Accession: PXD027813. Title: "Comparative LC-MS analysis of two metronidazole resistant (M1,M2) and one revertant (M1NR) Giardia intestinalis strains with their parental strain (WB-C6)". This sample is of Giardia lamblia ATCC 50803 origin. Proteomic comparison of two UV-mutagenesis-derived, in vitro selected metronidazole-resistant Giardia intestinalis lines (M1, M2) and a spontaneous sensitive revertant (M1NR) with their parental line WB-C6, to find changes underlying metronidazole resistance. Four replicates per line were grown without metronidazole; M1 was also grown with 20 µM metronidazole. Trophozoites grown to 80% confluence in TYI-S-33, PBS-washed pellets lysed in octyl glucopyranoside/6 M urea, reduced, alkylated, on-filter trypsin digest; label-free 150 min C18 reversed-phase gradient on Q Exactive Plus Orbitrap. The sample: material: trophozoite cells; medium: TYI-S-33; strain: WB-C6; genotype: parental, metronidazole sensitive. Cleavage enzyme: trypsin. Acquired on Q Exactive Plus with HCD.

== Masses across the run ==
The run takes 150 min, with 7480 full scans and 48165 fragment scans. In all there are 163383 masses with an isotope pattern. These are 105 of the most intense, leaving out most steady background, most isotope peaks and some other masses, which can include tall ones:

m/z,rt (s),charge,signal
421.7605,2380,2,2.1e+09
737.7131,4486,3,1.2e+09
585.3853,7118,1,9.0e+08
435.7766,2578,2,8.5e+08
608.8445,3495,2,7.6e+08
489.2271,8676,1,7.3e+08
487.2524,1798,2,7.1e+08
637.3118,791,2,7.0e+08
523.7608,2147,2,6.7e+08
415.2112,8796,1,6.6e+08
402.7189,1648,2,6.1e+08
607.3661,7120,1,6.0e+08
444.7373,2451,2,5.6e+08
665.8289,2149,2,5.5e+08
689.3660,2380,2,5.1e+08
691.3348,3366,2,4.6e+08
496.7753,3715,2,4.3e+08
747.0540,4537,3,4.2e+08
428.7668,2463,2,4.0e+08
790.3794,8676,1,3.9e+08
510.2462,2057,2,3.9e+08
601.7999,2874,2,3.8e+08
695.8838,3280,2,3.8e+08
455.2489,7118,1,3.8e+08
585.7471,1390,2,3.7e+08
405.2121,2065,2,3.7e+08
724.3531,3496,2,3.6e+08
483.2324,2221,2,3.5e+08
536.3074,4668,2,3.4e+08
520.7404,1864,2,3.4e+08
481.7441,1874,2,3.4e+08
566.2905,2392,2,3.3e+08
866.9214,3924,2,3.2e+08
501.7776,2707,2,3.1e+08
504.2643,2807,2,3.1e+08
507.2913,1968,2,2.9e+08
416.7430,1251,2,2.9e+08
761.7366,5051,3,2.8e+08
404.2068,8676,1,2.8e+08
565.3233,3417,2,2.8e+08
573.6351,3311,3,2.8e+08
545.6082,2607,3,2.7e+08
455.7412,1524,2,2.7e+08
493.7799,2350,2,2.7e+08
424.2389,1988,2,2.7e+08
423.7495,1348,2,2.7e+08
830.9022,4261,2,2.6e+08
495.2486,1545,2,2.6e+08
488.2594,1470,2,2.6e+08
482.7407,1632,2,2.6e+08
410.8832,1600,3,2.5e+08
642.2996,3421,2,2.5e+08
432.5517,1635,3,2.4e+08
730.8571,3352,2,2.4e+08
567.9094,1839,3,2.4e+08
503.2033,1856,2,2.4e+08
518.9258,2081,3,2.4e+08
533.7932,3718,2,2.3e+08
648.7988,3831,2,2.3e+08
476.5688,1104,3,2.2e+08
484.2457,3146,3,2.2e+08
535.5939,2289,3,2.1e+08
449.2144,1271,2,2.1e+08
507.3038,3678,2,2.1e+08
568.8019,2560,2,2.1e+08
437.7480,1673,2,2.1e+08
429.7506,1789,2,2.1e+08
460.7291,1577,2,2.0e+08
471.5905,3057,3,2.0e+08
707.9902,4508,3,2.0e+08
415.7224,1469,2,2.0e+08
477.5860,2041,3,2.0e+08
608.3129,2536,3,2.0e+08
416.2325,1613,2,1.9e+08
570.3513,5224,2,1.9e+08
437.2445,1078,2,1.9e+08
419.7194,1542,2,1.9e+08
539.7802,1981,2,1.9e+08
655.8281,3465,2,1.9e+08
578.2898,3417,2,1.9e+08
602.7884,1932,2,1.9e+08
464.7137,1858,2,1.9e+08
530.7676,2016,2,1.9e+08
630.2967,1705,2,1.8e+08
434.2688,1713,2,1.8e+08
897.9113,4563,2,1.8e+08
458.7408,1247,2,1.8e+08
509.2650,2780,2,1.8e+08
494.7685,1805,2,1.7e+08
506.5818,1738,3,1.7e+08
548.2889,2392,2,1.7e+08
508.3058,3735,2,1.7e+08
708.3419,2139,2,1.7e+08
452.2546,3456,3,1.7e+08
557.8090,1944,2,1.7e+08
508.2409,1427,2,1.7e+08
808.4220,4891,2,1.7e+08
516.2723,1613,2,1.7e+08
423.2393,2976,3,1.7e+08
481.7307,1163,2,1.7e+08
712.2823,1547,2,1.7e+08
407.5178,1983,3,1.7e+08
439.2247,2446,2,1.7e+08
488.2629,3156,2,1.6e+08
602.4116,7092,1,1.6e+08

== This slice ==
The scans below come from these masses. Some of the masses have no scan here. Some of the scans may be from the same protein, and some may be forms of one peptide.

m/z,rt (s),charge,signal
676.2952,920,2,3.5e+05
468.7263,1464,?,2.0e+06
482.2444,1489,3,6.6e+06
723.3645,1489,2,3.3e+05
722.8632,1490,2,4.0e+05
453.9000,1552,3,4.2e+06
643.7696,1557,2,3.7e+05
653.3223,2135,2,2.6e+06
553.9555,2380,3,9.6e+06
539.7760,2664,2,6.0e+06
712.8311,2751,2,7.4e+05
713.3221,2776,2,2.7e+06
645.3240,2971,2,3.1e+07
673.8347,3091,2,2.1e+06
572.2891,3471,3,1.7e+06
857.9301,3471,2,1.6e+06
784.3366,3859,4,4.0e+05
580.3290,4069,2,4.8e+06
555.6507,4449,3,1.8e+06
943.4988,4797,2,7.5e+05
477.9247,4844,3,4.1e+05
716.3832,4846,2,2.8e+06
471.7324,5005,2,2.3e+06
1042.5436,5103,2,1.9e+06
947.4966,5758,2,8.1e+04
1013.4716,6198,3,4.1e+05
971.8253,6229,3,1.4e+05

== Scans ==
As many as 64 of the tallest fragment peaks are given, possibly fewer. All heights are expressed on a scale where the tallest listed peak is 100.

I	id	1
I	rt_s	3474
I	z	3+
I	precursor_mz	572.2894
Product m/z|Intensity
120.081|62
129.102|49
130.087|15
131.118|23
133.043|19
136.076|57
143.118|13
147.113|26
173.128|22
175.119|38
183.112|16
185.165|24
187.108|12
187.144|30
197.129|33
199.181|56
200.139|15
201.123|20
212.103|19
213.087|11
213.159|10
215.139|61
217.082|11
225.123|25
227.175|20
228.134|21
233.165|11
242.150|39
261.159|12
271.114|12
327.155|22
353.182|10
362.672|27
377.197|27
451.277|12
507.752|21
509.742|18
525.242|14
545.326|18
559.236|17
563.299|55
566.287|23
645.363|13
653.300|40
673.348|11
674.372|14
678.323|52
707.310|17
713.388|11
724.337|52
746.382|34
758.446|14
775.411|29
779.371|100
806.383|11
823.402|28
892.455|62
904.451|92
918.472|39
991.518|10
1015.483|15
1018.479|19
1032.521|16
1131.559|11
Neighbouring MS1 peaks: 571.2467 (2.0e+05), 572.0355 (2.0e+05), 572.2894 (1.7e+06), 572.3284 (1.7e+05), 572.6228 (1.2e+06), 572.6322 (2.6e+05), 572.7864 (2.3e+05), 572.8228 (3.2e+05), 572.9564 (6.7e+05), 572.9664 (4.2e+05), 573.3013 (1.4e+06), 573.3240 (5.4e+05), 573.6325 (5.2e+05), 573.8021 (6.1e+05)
Ions assigned: 175.119 -> y1, 377.197 -> y3, 563.299 -> y5, 678.323 -> y6, 779.371 -> y7, 892.455 -> y8, 991.518 -> y9, 212.103 -> b2, 525.242 -> b5, 653.300 -> b6, 724.337 -> b7, 823.402 -> b8, 707.310 -> b7-NH3, 806.383 -> b8-NH3, 918.472 -> b9-H2O, 566.287 -> parent-H2O+++
Best hit: NPNAQQAVITDSVMAR - 99%
Source protein: Vesicle-fusing ATPase (GL50803_00112681, A0A644F1R1)

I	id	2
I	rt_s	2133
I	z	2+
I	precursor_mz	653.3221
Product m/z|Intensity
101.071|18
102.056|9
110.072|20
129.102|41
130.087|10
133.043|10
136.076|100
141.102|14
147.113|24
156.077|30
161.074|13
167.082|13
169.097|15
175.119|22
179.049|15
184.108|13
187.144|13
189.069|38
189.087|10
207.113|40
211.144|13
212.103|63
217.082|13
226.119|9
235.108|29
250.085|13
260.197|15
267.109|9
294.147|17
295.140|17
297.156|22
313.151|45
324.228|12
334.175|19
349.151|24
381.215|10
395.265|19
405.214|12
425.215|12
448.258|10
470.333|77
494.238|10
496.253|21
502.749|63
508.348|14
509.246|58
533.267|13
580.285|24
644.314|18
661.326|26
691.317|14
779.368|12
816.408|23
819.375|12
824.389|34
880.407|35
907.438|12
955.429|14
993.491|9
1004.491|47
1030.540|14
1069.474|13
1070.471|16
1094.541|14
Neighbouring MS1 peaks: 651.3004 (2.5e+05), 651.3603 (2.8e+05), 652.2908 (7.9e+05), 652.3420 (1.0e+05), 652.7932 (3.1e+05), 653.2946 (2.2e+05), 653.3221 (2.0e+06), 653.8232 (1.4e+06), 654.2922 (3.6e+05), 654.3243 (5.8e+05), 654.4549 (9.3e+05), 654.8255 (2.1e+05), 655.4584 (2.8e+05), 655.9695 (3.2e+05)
Ions assigned: 147.113 -> y1, 294.147 -> y2, 779.368 -> y6, 880.407 -> y7, 993.491 -> y8, 1094.541 -> y9, 212.103 -> b2, 313.151 -> b3, 129.102 -> y1-H2O, 130.087 -> y1-NH3, 816.408 -> y7-CH4SO, 1030.540 -> y9-CH4SO, 295.140 -> b3-H2O, 184.108 -> a2, 644.314 -> parent-H2O++, 102.056 -> imm(E)
Best hit: PNTITEENLM(+15.99)K - 95%
Source protein: Ribosomal L38e (GL50803_0034093, A8B481)
Further peaks fit a co-eluting peptide: GMIPAQQAPQQH (2+, m/z 653.32): 156.077 -> y1, 189.069 -> b2, 509.246 -> y4, 580.285 -> y5, 907.438 -> y8, 1004.491 -> y9

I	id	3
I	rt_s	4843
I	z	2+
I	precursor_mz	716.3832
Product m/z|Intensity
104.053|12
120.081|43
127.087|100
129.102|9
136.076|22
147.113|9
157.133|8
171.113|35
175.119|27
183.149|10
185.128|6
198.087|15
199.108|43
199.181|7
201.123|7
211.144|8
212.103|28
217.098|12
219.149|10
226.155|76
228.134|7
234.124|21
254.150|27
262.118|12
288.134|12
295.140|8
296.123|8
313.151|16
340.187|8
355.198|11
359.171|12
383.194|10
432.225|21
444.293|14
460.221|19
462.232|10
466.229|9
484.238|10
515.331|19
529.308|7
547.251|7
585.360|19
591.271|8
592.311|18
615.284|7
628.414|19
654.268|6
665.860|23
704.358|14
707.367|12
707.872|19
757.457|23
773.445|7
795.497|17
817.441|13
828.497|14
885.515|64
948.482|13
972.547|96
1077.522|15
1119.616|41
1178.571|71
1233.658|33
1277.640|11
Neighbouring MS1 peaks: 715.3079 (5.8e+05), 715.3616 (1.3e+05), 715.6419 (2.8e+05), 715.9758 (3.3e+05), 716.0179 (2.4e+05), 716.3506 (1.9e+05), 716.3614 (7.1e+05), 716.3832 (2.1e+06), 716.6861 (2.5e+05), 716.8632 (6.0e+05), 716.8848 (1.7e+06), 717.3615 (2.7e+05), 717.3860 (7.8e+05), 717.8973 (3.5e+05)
Ions assigned: 175.119 -> y1, 444.293 -> y4, 515.331 -> y5, 628.414 -> y6, 757.457 -> y7, 828.497 -> y8, 885.515 -> y9, 972.547 -> y10, 1119.616 -> y11, 1233.658 -> y12, 665.860 -> y13++, 199.108 -> b2, 313.151 -> b3, 460.221 -> b4, 547.251 -> b5, 295.140 -> b3-H2O, 296.123 -> b3-NH3, 171.113 -> a2, 432.225 -> a4, 707.872 -> parent-NH3++, 157.133 -> internal-LA-CO, 185.128 -> internal-LA, 212.103 -> internal-PN, 234.124 -> internal-NF-CO, 262.118 -> internal-NF, 359.171 -> internal-PNF, 120.081 -> imm(F)
Best hit: TPNFSGAELAGLVR - 99%
Source protein: Vesicle-fusing ATPase (GL50803_00112681, A0A644F1R1)

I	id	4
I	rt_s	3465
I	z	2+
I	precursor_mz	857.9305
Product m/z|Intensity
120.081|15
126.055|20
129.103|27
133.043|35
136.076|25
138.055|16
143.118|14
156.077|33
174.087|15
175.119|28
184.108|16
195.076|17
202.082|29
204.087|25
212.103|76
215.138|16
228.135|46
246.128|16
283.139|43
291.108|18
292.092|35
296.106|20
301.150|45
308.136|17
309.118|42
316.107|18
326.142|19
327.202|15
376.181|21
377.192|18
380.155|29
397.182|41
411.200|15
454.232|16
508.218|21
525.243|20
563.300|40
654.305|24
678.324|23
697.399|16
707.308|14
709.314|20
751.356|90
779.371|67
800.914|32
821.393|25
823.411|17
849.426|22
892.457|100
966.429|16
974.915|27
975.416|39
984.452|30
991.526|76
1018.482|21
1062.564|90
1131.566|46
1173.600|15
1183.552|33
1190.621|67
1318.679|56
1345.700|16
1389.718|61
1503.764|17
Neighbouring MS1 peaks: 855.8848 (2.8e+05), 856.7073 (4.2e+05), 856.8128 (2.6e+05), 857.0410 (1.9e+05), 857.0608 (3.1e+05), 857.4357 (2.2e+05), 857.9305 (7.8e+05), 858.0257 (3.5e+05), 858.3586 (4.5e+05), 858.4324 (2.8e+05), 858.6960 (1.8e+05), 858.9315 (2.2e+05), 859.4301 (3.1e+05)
Same neutral mass as scan 1, in a different charge state and at about the same time. Shared peaks include scan 1's b5, b8, y1, y5, y6, y7, y8 and y9.
Ions assigned: 175.119 -> y1, 563.300 -> y5, 678.324 -> y6, 779.371 -> y7, 892.457 -> y8, 991.526 -> y9, 1062.564 -> y10, 1190.621 -> y11, 1318.679 -> y12, 1389.718 -> y13, 1503.764 -> y14, 800.914 -> y15++, 212.103 -> b2, 326.142 -> b3, 397.182 -> b4, 525.243 -> b5, 823.411 -> b8, 1173.600 -> y11-NH3, 195.076 -> b2-NH3, 308.136 -> b3-H2O, 309.118 -> b3-NH3, 380.155 -> b4-NH3, 508.218 -> b5-NH3, 707.308 -> b7-NH3, 184.108 -> a2, 849.426 -> parent-NH3++, 215.138 -> internal-IT, 283.139 -> internal-PNA, 411.200 -> internal-PNAQ
Best hit: NPNAQQAVITDSVMAR - 99%
Source protein: Vesicle-fusing ATPase (GL50803_00112681, A0A644F1R1)

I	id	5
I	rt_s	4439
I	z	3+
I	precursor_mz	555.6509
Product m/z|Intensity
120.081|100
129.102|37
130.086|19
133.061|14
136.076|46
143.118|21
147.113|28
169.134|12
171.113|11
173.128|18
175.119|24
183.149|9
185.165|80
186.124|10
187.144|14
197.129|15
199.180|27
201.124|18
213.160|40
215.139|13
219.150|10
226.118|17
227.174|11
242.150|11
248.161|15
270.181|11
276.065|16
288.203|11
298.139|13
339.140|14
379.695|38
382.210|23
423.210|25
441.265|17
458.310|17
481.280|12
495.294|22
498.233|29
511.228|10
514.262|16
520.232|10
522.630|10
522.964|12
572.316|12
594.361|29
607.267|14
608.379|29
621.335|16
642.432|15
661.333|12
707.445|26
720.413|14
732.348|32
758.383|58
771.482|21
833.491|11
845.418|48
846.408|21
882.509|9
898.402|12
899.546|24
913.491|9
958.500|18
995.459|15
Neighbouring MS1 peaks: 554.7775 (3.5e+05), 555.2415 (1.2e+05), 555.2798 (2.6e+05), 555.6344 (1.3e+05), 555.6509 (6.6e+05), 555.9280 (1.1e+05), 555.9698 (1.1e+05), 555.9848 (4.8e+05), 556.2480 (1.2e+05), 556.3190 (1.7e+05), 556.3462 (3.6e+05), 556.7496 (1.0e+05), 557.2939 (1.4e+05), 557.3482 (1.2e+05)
Ions assigned: 147.113 -> y1, 248.161 -> y2, 514.262 -> y4, 661.333 -> y5, 758.383 -> y6, 379.695 -> y6++, 845.418 -> y7, 423.210 -> y7++, 958.500 -> y8, 522.630 -> y14+++, 197.129 -> b2, 382.210 -> b4, 481.280 -> b5, 594.361 -> b6, 707.445 -> b7, 129.102 -> y1-H2O, 130.086 -> y1-NH3, 169.134 -> a2, 270.181 -> internal-GVI, 495.294 -> internal-PQGVI, 511.228 -> internal-PFHE, 608.379 -> internal-PQGVIL, 120.081 -> imm(F), 522.964 -> y14+++ 13C
Best hit: VPQGVILLSPFHETK - 99%
Source protein: Vesicle-fusing ATPase (GL50803_00112681, A0A644F1R1)

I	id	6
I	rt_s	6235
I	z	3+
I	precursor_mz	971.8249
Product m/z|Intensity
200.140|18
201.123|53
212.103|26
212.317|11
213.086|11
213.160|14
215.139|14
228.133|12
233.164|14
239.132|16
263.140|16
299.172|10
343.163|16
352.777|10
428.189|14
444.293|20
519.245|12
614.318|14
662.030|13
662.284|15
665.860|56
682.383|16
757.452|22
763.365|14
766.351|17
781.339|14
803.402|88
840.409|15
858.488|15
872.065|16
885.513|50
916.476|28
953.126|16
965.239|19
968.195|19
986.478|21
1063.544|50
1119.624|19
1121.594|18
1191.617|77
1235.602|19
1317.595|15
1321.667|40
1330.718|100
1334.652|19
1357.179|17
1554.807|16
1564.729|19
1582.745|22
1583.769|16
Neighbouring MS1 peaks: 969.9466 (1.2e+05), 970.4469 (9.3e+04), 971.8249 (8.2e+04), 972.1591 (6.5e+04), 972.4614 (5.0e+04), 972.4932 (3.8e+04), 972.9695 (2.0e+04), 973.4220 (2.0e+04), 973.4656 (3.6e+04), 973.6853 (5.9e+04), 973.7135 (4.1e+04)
Ions assigned: 444.293 -> y4, 757.452 -> y7, 885.513 -> y9, 1119.624 -> y11, 1330.718 -> y13, 665.860 -> y13++, 201.123 -> b2, 1121.594 -> b11, 1321.667 -> b13, 1582.745 -> b15, 840.409 -> b16++, 1564.729 -> b15-H2O, 299.172 -> internal-NIA
Best hit: SLASDVNIAHLAEC(+57.02)TPNFSGAELAGLVR as its M+1 isotope - 90%
Source protein: Vesicle-fusing ATPase (GL50803_00112681, A0A644F1R1)

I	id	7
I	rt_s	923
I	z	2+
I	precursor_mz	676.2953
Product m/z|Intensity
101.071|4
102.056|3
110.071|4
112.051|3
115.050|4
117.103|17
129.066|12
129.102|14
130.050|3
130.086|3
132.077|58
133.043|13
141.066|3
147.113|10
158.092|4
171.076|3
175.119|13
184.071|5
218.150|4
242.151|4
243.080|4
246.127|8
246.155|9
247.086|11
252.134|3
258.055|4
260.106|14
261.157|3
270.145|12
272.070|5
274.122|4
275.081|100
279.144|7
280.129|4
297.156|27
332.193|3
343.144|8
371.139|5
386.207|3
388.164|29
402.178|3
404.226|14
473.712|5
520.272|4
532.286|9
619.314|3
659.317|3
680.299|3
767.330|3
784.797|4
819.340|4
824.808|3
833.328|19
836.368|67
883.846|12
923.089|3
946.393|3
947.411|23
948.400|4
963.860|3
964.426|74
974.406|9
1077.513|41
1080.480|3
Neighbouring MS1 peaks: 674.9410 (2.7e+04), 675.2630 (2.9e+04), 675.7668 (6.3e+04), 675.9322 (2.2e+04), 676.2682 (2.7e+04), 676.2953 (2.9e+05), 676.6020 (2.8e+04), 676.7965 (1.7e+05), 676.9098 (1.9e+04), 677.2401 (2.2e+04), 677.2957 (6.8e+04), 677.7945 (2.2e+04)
Ions assigned: 175.119 -> y1, 246.155 -> y2, 404.226 -> y4, 532.286 -> y5, 619.314 -> y6, 836.368 -> y8, 964.426 -> y9, 1077.513 -> y10, 275.081 -> b2, 388.164 -> b3, 158.092 -> y1-NH3, 659.317 -> y7-NH3, 819.340 -> y8-NH3, 473.712 -> y9-H2O++, 258.055 -> b2-NH3, 371.139 -> b3-NH3, 247.086 -> a2, 242.151 -> internal-IQ, 246.127 -> internal-C(+57.02)I-CO, 274.122 -> internal-C(+57.02)I, 402.178 -> internal-C(+57.02)IQ, 101.071 -> imm(Q), 133.043 -> imm(C(cam))
Best hit: NC(+57.02)IQC(+57.02)GSQGTAR - 99%
Source protein: High cysteine membrane protein Group 2 (GL50803_0017328, A8BK84)

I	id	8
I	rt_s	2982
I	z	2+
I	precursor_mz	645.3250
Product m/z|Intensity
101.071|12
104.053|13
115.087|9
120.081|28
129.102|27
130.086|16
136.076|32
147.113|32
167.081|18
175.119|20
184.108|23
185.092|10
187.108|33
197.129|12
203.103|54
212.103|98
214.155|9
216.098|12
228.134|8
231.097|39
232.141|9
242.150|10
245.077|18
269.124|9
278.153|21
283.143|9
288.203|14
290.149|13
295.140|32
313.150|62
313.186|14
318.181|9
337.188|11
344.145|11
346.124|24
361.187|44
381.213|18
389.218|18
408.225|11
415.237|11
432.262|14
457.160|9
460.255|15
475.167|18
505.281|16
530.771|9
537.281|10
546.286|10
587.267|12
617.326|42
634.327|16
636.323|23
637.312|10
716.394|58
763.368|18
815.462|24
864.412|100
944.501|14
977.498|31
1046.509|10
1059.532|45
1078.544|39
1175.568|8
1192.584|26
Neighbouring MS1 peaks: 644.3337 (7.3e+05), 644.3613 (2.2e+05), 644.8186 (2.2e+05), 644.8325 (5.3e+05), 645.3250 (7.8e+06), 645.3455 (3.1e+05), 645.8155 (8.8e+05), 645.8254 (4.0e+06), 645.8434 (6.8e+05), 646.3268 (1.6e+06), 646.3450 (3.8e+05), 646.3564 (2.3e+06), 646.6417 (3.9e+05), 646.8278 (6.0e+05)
Compared with scan 2, the neutral mass is about 15.99 Da lighter. Recurring here: that scan's b2, b3 and y1. Shifted by that mass: scan 2's y2 to 278.153, y6 to 763.368, y7 to 864.412, y8 to 977.498, y9 to 1078.544.
Ions assigned: 147.113 -> y1, 278.153 -> y2, 505.281 -> y4, 634.327 -> y5, 763.368 -> y6, 864.412 -> y7, 977.498 -> y8, 1078.544 -> y9, 1192.584 -> y10, 212.103 -> b2, 313.150 -> b3, 129.102 -> y1-H2O, 130.086 -> y1-NH3, 530.771 -> y9-H2O++, 1175.568 -> y10-NH3, 295.140 -> b3-H2O, 408.225 -> b4-H2O, 184.108 -> a2, 636.323 -> parent-H2O++, 203.103 -> internal-TE-CO, 216.098 -> internal-NT, 228.134 -> internal-NL, 231.097 -> internal-TE, 104.053 -> imm(M)
Best hit: PNTITEENLMK - 99%
Source protein: Ribosomal L38e (GL50803_0034093, A8B481)

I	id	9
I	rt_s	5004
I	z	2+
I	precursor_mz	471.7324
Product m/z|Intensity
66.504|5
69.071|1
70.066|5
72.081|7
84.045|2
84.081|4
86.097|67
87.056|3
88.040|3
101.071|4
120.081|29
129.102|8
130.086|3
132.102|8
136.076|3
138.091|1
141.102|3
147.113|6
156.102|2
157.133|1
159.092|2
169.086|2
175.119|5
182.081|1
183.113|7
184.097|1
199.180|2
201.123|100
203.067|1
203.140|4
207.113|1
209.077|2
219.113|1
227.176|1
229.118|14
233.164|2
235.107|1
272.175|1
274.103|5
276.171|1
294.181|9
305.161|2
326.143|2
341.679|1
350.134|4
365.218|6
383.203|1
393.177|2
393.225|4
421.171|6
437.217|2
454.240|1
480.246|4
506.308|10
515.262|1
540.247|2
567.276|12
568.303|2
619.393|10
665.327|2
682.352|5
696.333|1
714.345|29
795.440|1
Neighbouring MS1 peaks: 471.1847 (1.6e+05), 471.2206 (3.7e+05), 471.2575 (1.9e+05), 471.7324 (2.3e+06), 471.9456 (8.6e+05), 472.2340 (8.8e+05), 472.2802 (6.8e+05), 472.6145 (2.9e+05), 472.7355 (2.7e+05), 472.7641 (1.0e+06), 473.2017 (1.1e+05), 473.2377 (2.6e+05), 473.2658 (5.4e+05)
Ions assigned: 147.113 -> y1, 294.181 -> y2, 365.218 -> y3, 480.246 -> y4, 567.276 -> y5, 714.345 -> y6, 229.118 -> b2, 129.102 -> y1-H2O, 130.086 -> y1-NH3, 276.171 -> y2-H2O, 696.333 -> y6-H2O, 88.040 -> a1, 201.123 -> a2, 203.067 -> internal-SD, 207.113 -> internal-FS-CO, 219.113 -> internal-AF, 235.107 -> internal-FS, 274.103 -> internal-SDA, 350.134 -> internal-FSD, 421.171 -> internal-FSDA, 84.081 -> imm(K-NH3), 86.097 -> imm(L/I), 120.081 -> imm(F)
Best hit: DLFSDAFK - 99%
Source protein: Vesicle-fusing ATPase (GL50803_00112681, A0A644F1R1)

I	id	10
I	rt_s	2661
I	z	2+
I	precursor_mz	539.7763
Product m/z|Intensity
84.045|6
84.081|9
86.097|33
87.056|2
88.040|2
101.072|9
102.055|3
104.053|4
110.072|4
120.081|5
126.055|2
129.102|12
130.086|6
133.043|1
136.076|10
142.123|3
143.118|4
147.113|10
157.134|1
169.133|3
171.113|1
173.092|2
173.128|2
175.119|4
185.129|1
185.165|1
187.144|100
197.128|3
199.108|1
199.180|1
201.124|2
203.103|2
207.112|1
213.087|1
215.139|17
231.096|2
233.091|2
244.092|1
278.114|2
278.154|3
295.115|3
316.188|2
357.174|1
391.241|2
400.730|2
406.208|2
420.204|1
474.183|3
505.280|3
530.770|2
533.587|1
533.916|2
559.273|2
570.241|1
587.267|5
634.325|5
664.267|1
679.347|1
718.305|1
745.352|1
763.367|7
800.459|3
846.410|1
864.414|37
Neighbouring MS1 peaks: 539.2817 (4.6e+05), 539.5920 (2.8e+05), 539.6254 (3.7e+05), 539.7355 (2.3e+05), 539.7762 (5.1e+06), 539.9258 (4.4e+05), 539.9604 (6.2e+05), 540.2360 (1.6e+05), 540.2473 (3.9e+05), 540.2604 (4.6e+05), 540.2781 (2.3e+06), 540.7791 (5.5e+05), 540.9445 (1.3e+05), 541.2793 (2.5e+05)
Relative to scan 8, the neutral mass is about 211.10 Da lighter. Recurring here: that scan's y1, y2, y4, y5, y6 and y7.
Ions assigned: 147.113 -> y1, 278.154 -> y2, 391.241 -> y3, 505.280 -> y4, 634.325 -> y5, 763.367 -> y6, 864.414 -> y7, 215.139 -> b2, 316.188 -> b3, 129.102 -> y1-H2O, 130.086 -> y1-NH3, 745.352 -> y6-H2O, 846.410 -> y7-H2O, 197.128 -> b2-H2O, 187.144 -> a2, 530.770 -> parent-H2O++, 203.103 -> internal-TE-CO, 213.087 -> internal-TE-H2O, 231.096 -> internal-TE, 244.092 -> internal-EN, 474.183 -> internal-TEEN, 84.045 -> imm(E-H2O), 84.081 -> imm(K-NH3), 86.097 -> imm(L/I), 87.056 -> imm(N), 102.055 -> imm(E), 104.053 -> imm(M)
Best hit: TITEENLMK - 99%
Source protein: Ribosomal L38e (GL50803_0034093, A8B481)

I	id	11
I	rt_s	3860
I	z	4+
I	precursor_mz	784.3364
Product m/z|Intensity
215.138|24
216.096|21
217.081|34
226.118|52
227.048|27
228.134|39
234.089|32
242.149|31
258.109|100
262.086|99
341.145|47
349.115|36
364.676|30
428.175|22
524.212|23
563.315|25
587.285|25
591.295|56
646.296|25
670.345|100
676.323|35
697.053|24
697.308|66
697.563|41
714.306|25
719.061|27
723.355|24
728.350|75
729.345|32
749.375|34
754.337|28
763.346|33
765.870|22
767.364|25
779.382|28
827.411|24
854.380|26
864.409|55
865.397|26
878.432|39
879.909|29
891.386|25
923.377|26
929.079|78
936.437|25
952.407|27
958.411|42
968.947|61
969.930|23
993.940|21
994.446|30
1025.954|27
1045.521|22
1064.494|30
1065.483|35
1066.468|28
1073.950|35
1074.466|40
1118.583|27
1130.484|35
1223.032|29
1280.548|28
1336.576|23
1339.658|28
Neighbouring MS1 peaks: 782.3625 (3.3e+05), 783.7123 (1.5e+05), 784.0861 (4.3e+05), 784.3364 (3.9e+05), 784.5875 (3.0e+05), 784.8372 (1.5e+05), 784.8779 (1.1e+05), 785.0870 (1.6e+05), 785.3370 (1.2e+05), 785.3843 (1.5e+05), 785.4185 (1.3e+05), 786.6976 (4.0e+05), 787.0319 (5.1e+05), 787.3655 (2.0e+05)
Ions assigned: 591.295 -> y6, 728.350 -> y7, 364.676 -> y7++, 827.411 -> y8, 723.355 -> y13++, 936.437 -> y16++, 993.940 -> y17++, 1073.950 -> y18++, 1130.484 -> y19++, 1223.032 -> y21++, 1280.548 -> y22++, 929.079 -> y24+++, 697.053 -> y24++++, 262.086 -> b2, 349.115 -> b3, 234.089 -> a2, 341.145 -> internal-PQD, 428.175 -> internal-SPQD, 697.308 -> y24++++ 13C, 697.563 -> y24++++ 13C2, 994.446 -> y17++ 13C
Best hit: TC(+57.02)SPQDGQLC(+57.02)DEC(+57.02)HLNYDLVHGAC(+57.02)VGK as its M+1 isotope - 90%
Source protein: High cysteine membrane protein Group 2 (GL50803_0017328, A8BK84)

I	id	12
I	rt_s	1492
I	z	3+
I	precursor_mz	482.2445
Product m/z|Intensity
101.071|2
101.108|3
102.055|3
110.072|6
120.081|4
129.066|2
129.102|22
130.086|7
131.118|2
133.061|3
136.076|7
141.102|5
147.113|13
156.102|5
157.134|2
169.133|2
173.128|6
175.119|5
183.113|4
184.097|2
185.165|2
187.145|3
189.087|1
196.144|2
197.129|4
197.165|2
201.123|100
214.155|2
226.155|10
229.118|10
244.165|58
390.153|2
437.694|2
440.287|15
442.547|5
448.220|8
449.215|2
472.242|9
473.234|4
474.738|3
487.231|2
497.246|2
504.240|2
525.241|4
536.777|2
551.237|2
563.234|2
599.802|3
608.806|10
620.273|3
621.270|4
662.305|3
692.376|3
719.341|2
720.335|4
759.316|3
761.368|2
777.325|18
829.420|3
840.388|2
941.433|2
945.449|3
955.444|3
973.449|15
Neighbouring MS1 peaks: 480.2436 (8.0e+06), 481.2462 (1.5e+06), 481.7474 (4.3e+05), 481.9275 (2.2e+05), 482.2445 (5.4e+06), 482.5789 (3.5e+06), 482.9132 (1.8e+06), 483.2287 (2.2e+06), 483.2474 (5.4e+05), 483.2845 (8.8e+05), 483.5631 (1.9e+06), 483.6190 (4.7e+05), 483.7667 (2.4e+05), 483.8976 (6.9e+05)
Ions assigned: 147.113 -> y1, 244.165 -> y2, 440.287 -> y4, 692.376 -> y6, 536.777 -> y10++, 608.806 -> y12++, 229.118 -> b2, 129.102 -> y1-H2O, 130.086 -> y1-NH3, 226.155 -> y2-H2O, 599.802 -> y12-H2O++, 201.123 -> a2, 169.133 -> internal-PV-CO, 197.129 -> internal-PV, 390.153 -> internal-HHD, 449.215 -> internal-HDPV, 101.108 -> imm(K), 110.072 -> imm(H)
Best hit: DIGSATAHHDPVPK - 95%
Source protein: Vesicle-fusing ATPase (GL50803_00112681, A0A644F1R1)

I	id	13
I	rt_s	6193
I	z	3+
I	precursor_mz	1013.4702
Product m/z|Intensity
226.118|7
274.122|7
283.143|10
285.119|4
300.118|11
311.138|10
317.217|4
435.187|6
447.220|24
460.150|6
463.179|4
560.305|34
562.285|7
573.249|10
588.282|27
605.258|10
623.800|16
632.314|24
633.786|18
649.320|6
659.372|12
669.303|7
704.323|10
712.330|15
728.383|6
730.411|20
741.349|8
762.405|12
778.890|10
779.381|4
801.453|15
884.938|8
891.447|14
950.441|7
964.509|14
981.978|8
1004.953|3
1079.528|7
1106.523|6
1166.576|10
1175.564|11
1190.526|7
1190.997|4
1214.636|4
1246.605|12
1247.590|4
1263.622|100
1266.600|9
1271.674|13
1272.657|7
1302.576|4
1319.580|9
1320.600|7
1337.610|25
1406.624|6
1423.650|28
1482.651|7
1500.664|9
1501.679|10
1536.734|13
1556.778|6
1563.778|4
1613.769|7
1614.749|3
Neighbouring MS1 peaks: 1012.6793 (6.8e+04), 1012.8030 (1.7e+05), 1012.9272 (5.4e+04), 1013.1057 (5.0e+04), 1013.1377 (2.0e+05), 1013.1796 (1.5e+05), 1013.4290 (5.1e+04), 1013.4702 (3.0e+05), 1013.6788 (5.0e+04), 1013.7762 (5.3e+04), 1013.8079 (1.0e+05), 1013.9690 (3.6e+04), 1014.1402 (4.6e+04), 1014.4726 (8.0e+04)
Ions assigned: 447.220 -> y4, 560.305 -> y5, 659.372 -> y6, 730.411 -> y7, 801.453 -> y8, 964.509 -> y9, 1079.528 -> y10, 1166.576 -> y11, 1263.622 -> y12, 632.314 -> y12++, 1423.650 -> y13, 712.330 -> y13++, 1536.734 -> y14, 649.320 -> b6, 762.405 -> b7, 891.447 -> b8, 1106.523 -> b10, 1337.610 -> b12, 1500.664 -> b13, 1613.769 -> b14, 1246.605 -> y12-NH3, 623.800 -> y12-NH3++, 1406.624 -> y13-NH3, 1319.580 -> b12-H2O, 1482.651 -> b13-H2O, 274.122 -> internal-LC(+57.02), 300.118 -> internal-PSD, 460.150 -> internal-C(+57.02)PSD, 463.179 -> internal-PSDY, 605.258 -> internal-PSDYAA, 1501.679 -> b13 13C
Best hit: YPSTSLLETNC(+57.02)AYLC(+57.02)PSDYAAVLGNEK as its M+2 isotope - 98%
Source protein: Vesicle-fusing ATPase (GL50803_00112681, A0A644F1R1)

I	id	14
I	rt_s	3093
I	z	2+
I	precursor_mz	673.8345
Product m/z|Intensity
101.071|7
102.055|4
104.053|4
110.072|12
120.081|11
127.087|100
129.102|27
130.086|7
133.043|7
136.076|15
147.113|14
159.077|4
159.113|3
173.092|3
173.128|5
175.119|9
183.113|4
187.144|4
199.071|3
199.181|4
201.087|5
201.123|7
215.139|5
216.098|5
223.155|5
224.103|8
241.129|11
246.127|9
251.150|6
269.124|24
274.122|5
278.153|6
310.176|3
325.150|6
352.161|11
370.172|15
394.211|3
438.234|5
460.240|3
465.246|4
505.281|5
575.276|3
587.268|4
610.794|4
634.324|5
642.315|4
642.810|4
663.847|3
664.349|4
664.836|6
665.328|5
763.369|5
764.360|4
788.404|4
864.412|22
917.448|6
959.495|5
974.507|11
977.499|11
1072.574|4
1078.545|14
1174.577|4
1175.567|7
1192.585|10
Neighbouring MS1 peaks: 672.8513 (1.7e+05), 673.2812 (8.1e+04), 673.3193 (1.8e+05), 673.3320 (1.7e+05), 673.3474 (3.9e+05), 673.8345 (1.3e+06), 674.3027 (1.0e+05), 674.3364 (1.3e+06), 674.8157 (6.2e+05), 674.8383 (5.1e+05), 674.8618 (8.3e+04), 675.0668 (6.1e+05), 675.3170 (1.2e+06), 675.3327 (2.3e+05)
Relative to scan 8, this peptide measures about 57.02 Da heavier. The peaks in common include scan 8's y2, y4, y5, y6, y7, y8, y9 and y10. Shifted by that mass: that scan's b2 to 269.124, b3 to 370.172.
Ions assigned: 147.113 -> y1, 278.153 -> y2, 505.281 -> y4, 634.324 -> y5, 763.369 -> y6, 864.412 -> y7, 977.499 -> y8, 1078.545 -> y9, 1192.585 -> y10, 269.124 -> b2, 370.172 -> b3, 129.102 -> y1-H2O, 130.086 -> y1-NH3, 959.495 -> y8-H2O, 1174.577 -> y10-H2O, 1175.567 -> y10-NH3, 352.161 -> b3-H2O, 465.246 -> b4-H2O, 127.087 -> a1, 241.129 -> a2, 187.144 -> internal-TI-CO, 215.139 -> internal-TI, 216.098 -> internal-NT, 102.055 -> imm(E), 104.053 -> imm(M)
Best hit: (+57.02)-PNTITEENLMK - 80%
Source protein: Ribosomal L38e (GL50803_0034093, A8B481), if the peptide is right

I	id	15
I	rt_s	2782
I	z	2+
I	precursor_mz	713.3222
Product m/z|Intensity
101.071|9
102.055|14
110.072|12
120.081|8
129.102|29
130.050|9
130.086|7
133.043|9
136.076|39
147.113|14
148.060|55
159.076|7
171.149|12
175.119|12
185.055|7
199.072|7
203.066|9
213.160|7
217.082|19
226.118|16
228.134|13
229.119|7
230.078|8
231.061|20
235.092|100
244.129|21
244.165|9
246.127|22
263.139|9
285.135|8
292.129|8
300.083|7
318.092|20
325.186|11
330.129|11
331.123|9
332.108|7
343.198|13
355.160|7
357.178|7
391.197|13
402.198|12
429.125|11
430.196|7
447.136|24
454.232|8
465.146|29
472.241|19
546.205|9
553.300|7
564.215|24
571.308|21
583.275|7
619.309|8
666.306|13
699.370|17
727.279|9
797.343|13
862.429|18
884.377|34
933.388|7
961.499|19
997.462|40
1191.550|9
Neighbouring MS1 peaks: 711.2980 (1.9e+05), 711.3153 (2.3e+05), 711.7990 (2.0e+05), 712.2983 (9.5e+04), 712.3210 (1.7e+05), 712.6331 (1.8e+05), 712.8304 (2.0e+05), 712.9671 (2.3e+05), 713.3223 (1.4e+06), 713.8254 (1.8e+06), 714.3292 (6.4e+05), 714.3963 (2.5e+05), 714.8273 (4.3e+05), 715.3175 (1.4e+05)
Ions assigned: 148.060 -> y1, 235.092 -> y2, 465.146 -> y4, 564.215 -> y5, 727.279 -> y6, 244.129 -> b2, 343.198 -> b3, 472.241 -> b4, 571.308 -> b5, 699.370 -> b6, 862.429 -> b7, 961.499 -> b8, 1191.550 -> b10, 130.050 -> y1-H2O, 217.082 -> y2-H2O, 332.108 -> y3-H2O, 447.136 -> y4-H2O, 546.205 -> y5-H2O, 226.118 -> b2-H2O, 325.186 -> b3-H2O, 454.232 -> b4-H2O, 553.300 -> b5-H2O, 185.055 -> internal-DS-H2O, 203.066 -> internal-DS, 228.134 -> internal-VQ, 229.119 -> internal-VE, 231.061 -> internal-N(+0.98)D, 263.139 -> internal-YV, 292.129 -> internal-QY, 300.083 -> internal-N(+0.98)DS-H2O, 318.092 -> internal-N(+0.98)DS, 330.129 -> internal-VN(+0.98)D, 357.178 -> internal-EVQ, 391.197 -> internal-VQY, 101.071 -> imm(Q), 102.055 -> imm(E), 136.076 -> imm(Y)
Best hit: DKVEVQYVN(+0.98)DSE - 99%
Source protein: Ribosomal L38e (GL50803_0034093, A8B481)

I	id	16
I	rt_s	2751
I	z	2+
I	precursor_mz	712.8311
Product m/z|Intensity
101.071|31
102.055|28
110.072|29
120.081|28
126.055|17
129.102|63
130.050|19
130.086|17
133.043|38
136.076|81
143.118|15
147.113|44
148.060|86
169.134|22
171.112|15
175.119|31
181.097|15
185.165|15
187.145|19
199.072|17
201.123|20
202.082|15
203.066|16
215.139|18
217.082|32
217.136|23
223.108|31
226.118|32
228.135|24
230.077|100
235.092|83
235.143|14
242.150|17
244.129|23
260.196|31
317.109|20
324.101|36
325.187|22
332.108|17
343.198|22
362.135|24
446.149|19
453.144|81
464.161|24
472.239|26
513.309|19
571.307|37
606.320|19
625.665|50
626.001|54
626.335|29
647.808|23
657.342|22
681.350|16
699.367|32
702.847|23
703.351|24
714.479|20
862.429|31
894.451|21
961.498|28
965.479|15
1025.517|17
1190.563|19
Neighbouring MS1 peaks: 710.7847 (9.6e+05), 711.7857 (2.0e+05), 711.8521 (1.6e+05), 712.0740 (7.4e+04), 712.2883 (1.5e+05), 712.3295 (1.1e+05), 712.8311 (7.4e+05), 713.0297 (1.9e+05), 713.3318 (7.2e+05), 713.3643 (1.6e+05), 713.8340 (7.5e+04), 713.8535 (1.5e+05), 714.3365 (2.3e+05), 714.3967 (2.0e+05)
Relative to scan 15, this peptide measures about 0.98 Da lighter. Recurring here: scan 15's b3, b4, b5, b6, b7, b8, y1 and y2. Shifted by that mass: scan 15's b10 to 1190.563, y4 to 464.161.
Ions assigned: 148.060 -> y1, 235.092 -> y2, 464.161 -> y4, 244.129 -> b2, 343.198 -> b3, 472.239 -> b4, 571.307 -> b5, 699.367 -> b6, 862.429 -> b7, 961.498 -> b8, 1190.563 -> b10, 130.050 -> y1-H2O, 217.082 -> y2-H2O, 332.108 -> y3-H2O, 446.149 -> y4-H2O, 226.118 -> b2-H2O, 325.187 -> b3-H2O, 681.350 -> b6-H2O, 317.109 -> internal-NDS, 101.071 -> imm(Q), 102.055 -> imm(E), 136.076 -> imm(Y)
Best hit: DKVEVQYVNDSE - 99%
Source protein: Ribosomal L38e (GL50803_0034093, A8B481)

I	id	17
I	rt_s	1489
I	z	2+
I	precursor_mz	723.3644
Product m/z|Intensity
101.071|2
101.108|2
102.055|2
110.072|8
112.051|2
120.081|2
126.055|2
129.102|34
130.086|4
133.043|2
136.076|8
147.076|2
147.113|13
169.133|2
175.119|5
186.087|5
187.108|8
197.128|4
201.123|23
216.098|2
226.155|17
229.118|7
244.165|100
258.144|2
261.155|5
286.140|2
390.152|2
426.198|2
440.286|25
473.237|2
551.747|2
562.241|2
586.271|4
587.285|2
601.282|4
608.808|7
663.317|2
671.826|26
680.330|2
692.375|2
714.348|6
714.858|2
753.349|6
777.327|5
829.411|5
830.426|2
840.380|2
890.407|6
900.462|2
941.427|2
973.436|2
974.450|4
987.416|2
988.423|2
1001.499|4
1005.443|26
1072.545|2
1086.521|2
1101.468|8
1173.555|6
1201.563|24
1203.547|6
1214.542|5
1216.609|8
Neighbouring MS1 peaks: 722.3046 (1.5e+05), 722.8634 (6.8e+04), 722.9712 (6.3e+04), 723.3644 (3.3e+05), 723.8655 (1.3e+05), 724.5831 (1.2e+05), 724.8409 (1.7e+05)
Ions assigned: 147.113 -> y1, 244.165 -> y2, 440.286 -> y4, 692.375 -> y6, 900.462 -> y8, 1001.499 -> y9, 1072.545 -> y10, 1216.609 -> y12, 608.808 -> y12++, 229.118 -> b2, 286.140 -> b3, 753.349 -> b8, 890.407 -> b9, 1005.443 -> b10, 551.747 -> b11++, 1201.563 -> b12, 601.282 -> b12++, 129.102 -> y1-H2O, 130.086 -> y1-NH3, 226.155 -> y2-H2O, 426.198 -> b5-H2O, 987.416 -> b10-H2O, 201.123 -> a2, 258.144 -> a3, 1173.555 -> a12, 714.348 -> parent-NH3++, 169.133 -> internal-PV-CO, 197.128 -> internal-PV, 216.098 -> internal-GSA, 390.152 -> internal-HHD, 101.108 -> imm(K), 110.072 -> imm(H), 988.423 -> b10-H2O 13C
Best hit: DIGSATAHHDPVPK as its M+1 isotope - 99%
Source protein: Vesicle-fusing ATPase (GL50803_00112681, A0A644F1R1)

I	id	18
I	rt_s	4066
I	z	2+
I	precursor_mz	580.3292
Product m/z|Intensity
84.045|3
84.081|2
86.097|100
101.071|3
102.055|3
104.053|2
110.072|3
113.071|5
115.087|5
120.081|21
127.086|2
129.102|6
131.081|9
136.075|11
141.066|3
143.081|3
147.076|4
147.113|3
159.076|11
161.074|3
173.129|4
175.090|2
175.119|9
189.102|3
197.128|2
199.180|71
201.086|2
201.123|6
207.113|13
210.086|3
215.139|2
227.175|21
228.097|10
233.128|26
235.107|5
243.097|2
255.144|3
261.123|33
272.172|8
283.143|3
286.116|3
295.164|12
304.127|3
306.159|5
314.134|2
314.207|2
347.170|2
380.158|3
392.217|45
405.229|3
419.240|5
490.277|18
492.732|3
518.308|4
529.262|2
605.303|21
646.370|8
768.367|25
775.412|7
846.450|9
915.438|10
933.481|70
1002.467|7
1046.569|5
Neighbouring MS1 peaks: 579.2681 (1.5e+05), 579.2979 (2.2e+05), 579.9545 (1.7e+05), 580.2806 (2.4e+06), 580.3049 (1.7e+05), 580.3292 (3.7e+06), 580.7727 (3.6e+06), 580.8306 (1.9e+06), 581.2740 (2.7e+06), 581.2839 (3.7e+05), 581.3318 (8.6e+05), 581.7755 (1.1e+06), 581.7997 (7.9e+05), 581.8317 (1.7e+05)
Ions assigned: 175.119 -> y1, 306.159 -> y2, 405.229 -> y3, 518.308 -> y4, 646.370 -> y5, 775.412 -> y6, 846.450 -> y7, 933.481 -> y8, 1046.569 -> y9, 227.175 -> b2, 314.207 -> b3, 199.180 -> a2, 173.129 -> internal-IS-CO, 201.086 -> internal-AE, 201.123 -> internal-IS, 84.045 -> imm(E-H2O), 86.097 -> imm(L/I), 101.071 -> imm(Q), 102.055 -> imm(E), 104.053 -> imm(M)
Best hit: IISAEQLVMR - 99%
Source protein: Vesicle-fusing ATPase (GL50803_00112681, A0A644F1R1)
Further peaks fit a co-eluting peptide: ASSFYDAFPR (2+, m/z 580.77): 159.076 -> b2, 272.172 -> y2, 419.240 -> y3, 490.277 -> y4, 605.303 -> y5, 768.367 -> y6, 915.438 -> y7, 1002.467 -> y8

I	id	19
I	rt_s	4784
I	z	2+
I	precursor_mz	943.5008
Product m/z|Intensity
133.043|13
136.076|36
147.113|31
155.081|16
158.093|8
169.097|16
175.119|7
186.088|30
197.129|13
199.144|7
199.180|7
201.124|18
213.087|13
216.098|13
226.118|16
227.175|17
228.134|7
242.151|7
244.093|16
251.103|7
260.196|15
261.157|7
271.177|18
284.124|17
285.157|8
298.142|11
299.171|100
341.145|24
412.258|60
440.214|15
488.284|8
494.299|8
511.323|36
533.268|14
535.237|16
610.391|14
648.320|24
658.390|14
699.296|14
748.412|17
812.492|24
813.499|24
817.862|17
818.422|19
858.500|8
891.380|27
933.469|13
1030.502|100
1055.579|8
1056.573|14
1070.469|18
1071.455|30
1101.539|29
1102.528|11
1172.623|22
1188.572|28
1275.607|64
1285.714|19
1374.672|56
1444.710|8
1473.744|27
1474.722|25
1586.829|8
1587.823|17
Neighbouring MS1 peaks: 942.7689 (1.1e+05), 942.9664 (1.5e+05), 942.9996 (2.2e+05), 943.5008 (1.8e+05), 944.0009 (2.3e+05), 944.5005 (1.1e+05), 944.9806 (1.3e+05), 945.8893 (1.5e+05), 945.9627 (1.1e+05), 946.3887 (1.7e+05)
Ions assigned: 147.113 -> y1, 261.157 -> y2, 488.284 -> y5, 658.390 -> y7, 858.500 -> y9, 1172.623 -> y12, 1285.714 -> y13, 244.093 -> b2, 748.412 -> y16-NH3++, 216.098 -> a2
Best hit: NEQGGIINAESLGIGGLNK as its M+2 isotope - 80%
Source protein: Vesicle-fusing ATPase (GL50803_00112681, A0A644F1R1), if the peptide is right

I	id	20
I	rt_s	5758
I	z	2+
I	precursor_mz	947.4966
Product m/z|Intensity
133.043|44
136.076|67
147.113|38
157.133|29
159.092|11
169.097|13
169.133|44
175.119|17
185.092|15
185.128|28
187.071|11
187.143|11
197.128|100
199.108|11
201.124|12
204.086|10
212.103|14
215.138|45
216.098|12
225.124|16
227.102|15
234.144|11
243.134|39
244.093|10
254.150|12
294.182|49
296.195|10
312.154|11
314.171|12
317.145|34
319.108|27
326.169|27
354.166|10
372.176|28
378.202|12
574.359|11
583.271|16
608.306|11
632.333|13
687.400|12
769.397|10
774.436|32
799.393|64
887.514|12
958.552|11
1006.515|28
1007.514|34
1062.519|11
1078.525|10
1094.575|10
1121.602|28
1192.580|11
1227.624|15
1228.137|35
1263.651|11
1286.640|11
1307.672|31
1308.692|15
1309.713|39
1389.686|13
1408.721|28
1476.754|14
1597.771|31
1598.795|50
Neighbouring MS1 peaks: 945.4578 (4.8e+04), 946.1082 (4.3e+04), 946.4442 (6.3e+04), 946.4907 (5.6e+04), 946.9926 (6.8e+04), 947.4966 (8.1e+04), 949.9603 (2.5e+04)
Ions assigned: 147.113 -> y1, 574.359 -> y6, 774.436 -> y8, 887.514 -> y9, 958.552 -> y10, 1121.602 -> y11, 1307.672 -> y13, 1408.721 -> y14, 243.134 -> b2, 372.176 -> b3, 201.124 -> y2-NH3, 225.124 -> b2-H2O, 354.166 -> b3-H2O, 215.138 -> a2, 314.171 -> internal-IAE, 136.076 -> imm(Y)
Best hit: EIELTGEYAIAEVSAVAK as its M+1 isotope - 99%
Source protein: Vesicle-fusing ATPase (GL50803_00112681, A0A644F1R1)

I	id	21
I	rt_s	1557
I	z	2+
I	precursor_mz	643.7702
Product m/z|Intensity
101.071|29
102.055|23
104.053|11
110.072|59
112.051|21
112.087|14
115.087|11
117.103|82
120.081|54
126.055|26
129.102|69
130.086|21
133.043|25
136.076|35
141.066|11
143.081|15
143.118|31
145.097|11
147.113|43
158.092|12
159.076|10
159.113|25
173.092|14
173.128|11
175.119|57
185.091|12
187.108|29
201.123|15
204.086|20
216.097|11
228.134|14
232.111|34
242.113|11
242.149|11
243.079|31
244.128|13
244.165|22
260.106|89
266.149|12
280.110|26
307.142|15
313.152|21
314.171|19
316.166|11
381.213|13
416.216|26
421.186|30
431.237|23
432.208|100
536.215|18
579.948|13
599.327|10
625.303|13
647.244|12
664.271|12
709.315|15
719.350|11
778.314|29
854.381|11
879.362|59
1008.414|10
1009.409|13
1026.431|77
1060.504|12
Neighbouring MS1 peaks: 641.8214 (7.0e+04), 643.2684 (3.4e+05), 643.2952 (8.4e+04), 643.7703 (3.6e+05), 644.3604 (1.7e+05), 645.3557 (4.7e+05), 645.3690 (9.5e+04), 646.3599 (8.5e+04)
Ions assigned: 147.113 -> y1, 307.142 -> y2, 421.186 -> y3, 536.215 -> y4, 664.271 -> y5, 778.314 -> y6, 879.362 -> y7, 1026.431 -> y8, 260.106 -> b2, 129.102 -> y1-H2O, 130.086 -> y1-NH3, 647.244 -> y5-NH3, 1008.414 -> y8-H2O, 1009.409 -> y8-NH3, 232.111 -> a2, 101.071 -> imm(Q), 120.081 -> imm(F), 133.043 -> imm(C(cam))
Best hit: VC(+57.02)FTNQDNC(+57.02)K as its M+1 isotope - 99%
Source protein: High cysteine membrane protein Group 2 (GL50803_0017328, A8BK84)

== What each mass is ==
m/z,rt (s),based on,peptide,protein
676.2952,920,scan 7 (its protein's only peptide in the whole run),NC(+57.02)IQC(+57.02)GSQGTAR,High cysteine membrane protein Group 2 (A8BK84) (rests on one peptide)
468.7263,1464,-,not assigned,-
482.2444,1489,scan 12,DIGSATAHHDPVPK,Vesicle-fusing ATPase (A0A644F1R1)
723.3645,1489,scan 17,DIGSATAHHDPVPK as its M+1 isotope,Vesicle-fusing ATPase (A0A644F1R1)
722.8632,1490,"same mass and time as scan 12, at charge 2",DIGSATAHHDPVPK,Vesicle-fusing ATPase (A0A644F1R1)
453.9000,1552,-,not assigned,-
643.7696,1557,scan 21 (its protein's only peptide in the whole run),VC(+57.02)FTNQDNC(+57.02)K as its M+1 isotope,High cysteine membrane protein Group 2 (A8BK84) (rests on one peptide)
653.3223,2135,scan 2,PNTITEENLM(+15.99)K,Ribosomal L38e (A8B481)
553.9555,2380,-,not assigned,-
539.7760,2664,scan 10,TITEENLMK,Ribosomal L38e (A8B481)
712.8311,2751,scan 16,DKVEVQYVNDSE,Ribosomal L38e (A8B481)
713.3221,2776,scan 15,DKVEVQYVN(+0.98)DSE,Ribosomal L38e (A8B481)
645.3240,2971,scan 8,PNTITEENLMK,Ribosomal L38e (A8B481)
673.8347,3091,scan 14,(+57.02)-PNTITEENLMK (uncertain),"Ribosomal L38e (A8B481), if the peptide is right"
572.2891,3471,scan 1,NPNAQQAVITDSVMAR,Vesicle-fusing ATPase (A0A644F1R1)
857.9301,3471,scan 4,NPNAQQAVITDSVMAR,Vesicle-fusing ATPase (A0A644F1R1)
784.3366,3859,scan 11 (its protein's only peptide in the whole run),TC(+57.02)SPQDGQLC(+57.02)DEC(+57.02)HLNYDLVHGAC(+57.02)VGK as its M+1 isotope,High cysteine membrane protein Group 2 (A8BK84) (rests on one peptide)
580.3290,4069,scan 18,IISAEQLVMR,Vesicle-fusing ATPase (A0A644F1R1)
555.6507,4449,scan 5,VPQGVILLSPFHETK,Vesicle-fusing ATPase (A0A644F1R1)
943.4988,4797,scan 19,NEQGGIINAESLGIGGLNK as its M+2 isotope (uncertain),"Vesicle-fusing ATPase (A0A644F1R1), if the peptide is right"
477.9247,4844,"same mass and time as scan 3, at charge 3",TPNFSGAELAGLVR,Vesicle-fusing ATPase (A0A644F1R1)
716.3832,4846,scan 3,TPNFSGAELAGLVR,Vesicle-fusing ATPase (A0A644F1R1)
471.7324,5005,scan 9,DLFSDAFK,Vesicle-fusing ATPase (A0A644F1R1)
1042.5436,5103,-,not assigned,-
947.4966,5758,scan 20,EIELTGEYAIAEVSAVAK as its M+1 isotope,Vesicle-fusing ATPase (A0A644F1R1)
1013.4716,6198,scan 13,YPSTSLLETNC(+57.02)AYLC(+57.02)PSDYAAVLGNEK as its M+2 isotope,Vesicle-fusing ATPase (A0A644F1R1)
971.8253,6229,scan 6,SLASDVNIAHLAEC(+57.02)TPNFSGAELAGLVR as its M+1 isotope,Vesicle-fusing ATPase (A0A644F1R1)

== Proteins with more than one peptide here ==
- Scans 1, 3, 4, 5, 6, 9, 12, 13, 17, 18 and 20: 9 peptides of Vesicle-fusing ATPase (GL50803_00112681, A0A644F1R1). These scans cover residues 20-46, 66-94, 205-222, 332-339, 447-474, 597-606 and 787-802 of its 809 residues. Scan 19 may belong here too.
- Scans 2, 8, 10, 15 and 16: 3 peptides of Ribosomal L38e (GL50803_0034093, A8B481). These scans cover residues 2-12 and 66-77 of its 77 residues. Scan 14 may belong here too.
- Scans 7, 11 and 21: 3 peptides of High cysteine membrane protein Group 2 (GL50803_0017328, A8BK84). These scans cover residues 232-243, 469-495 and 962-971 of its 1299 residues.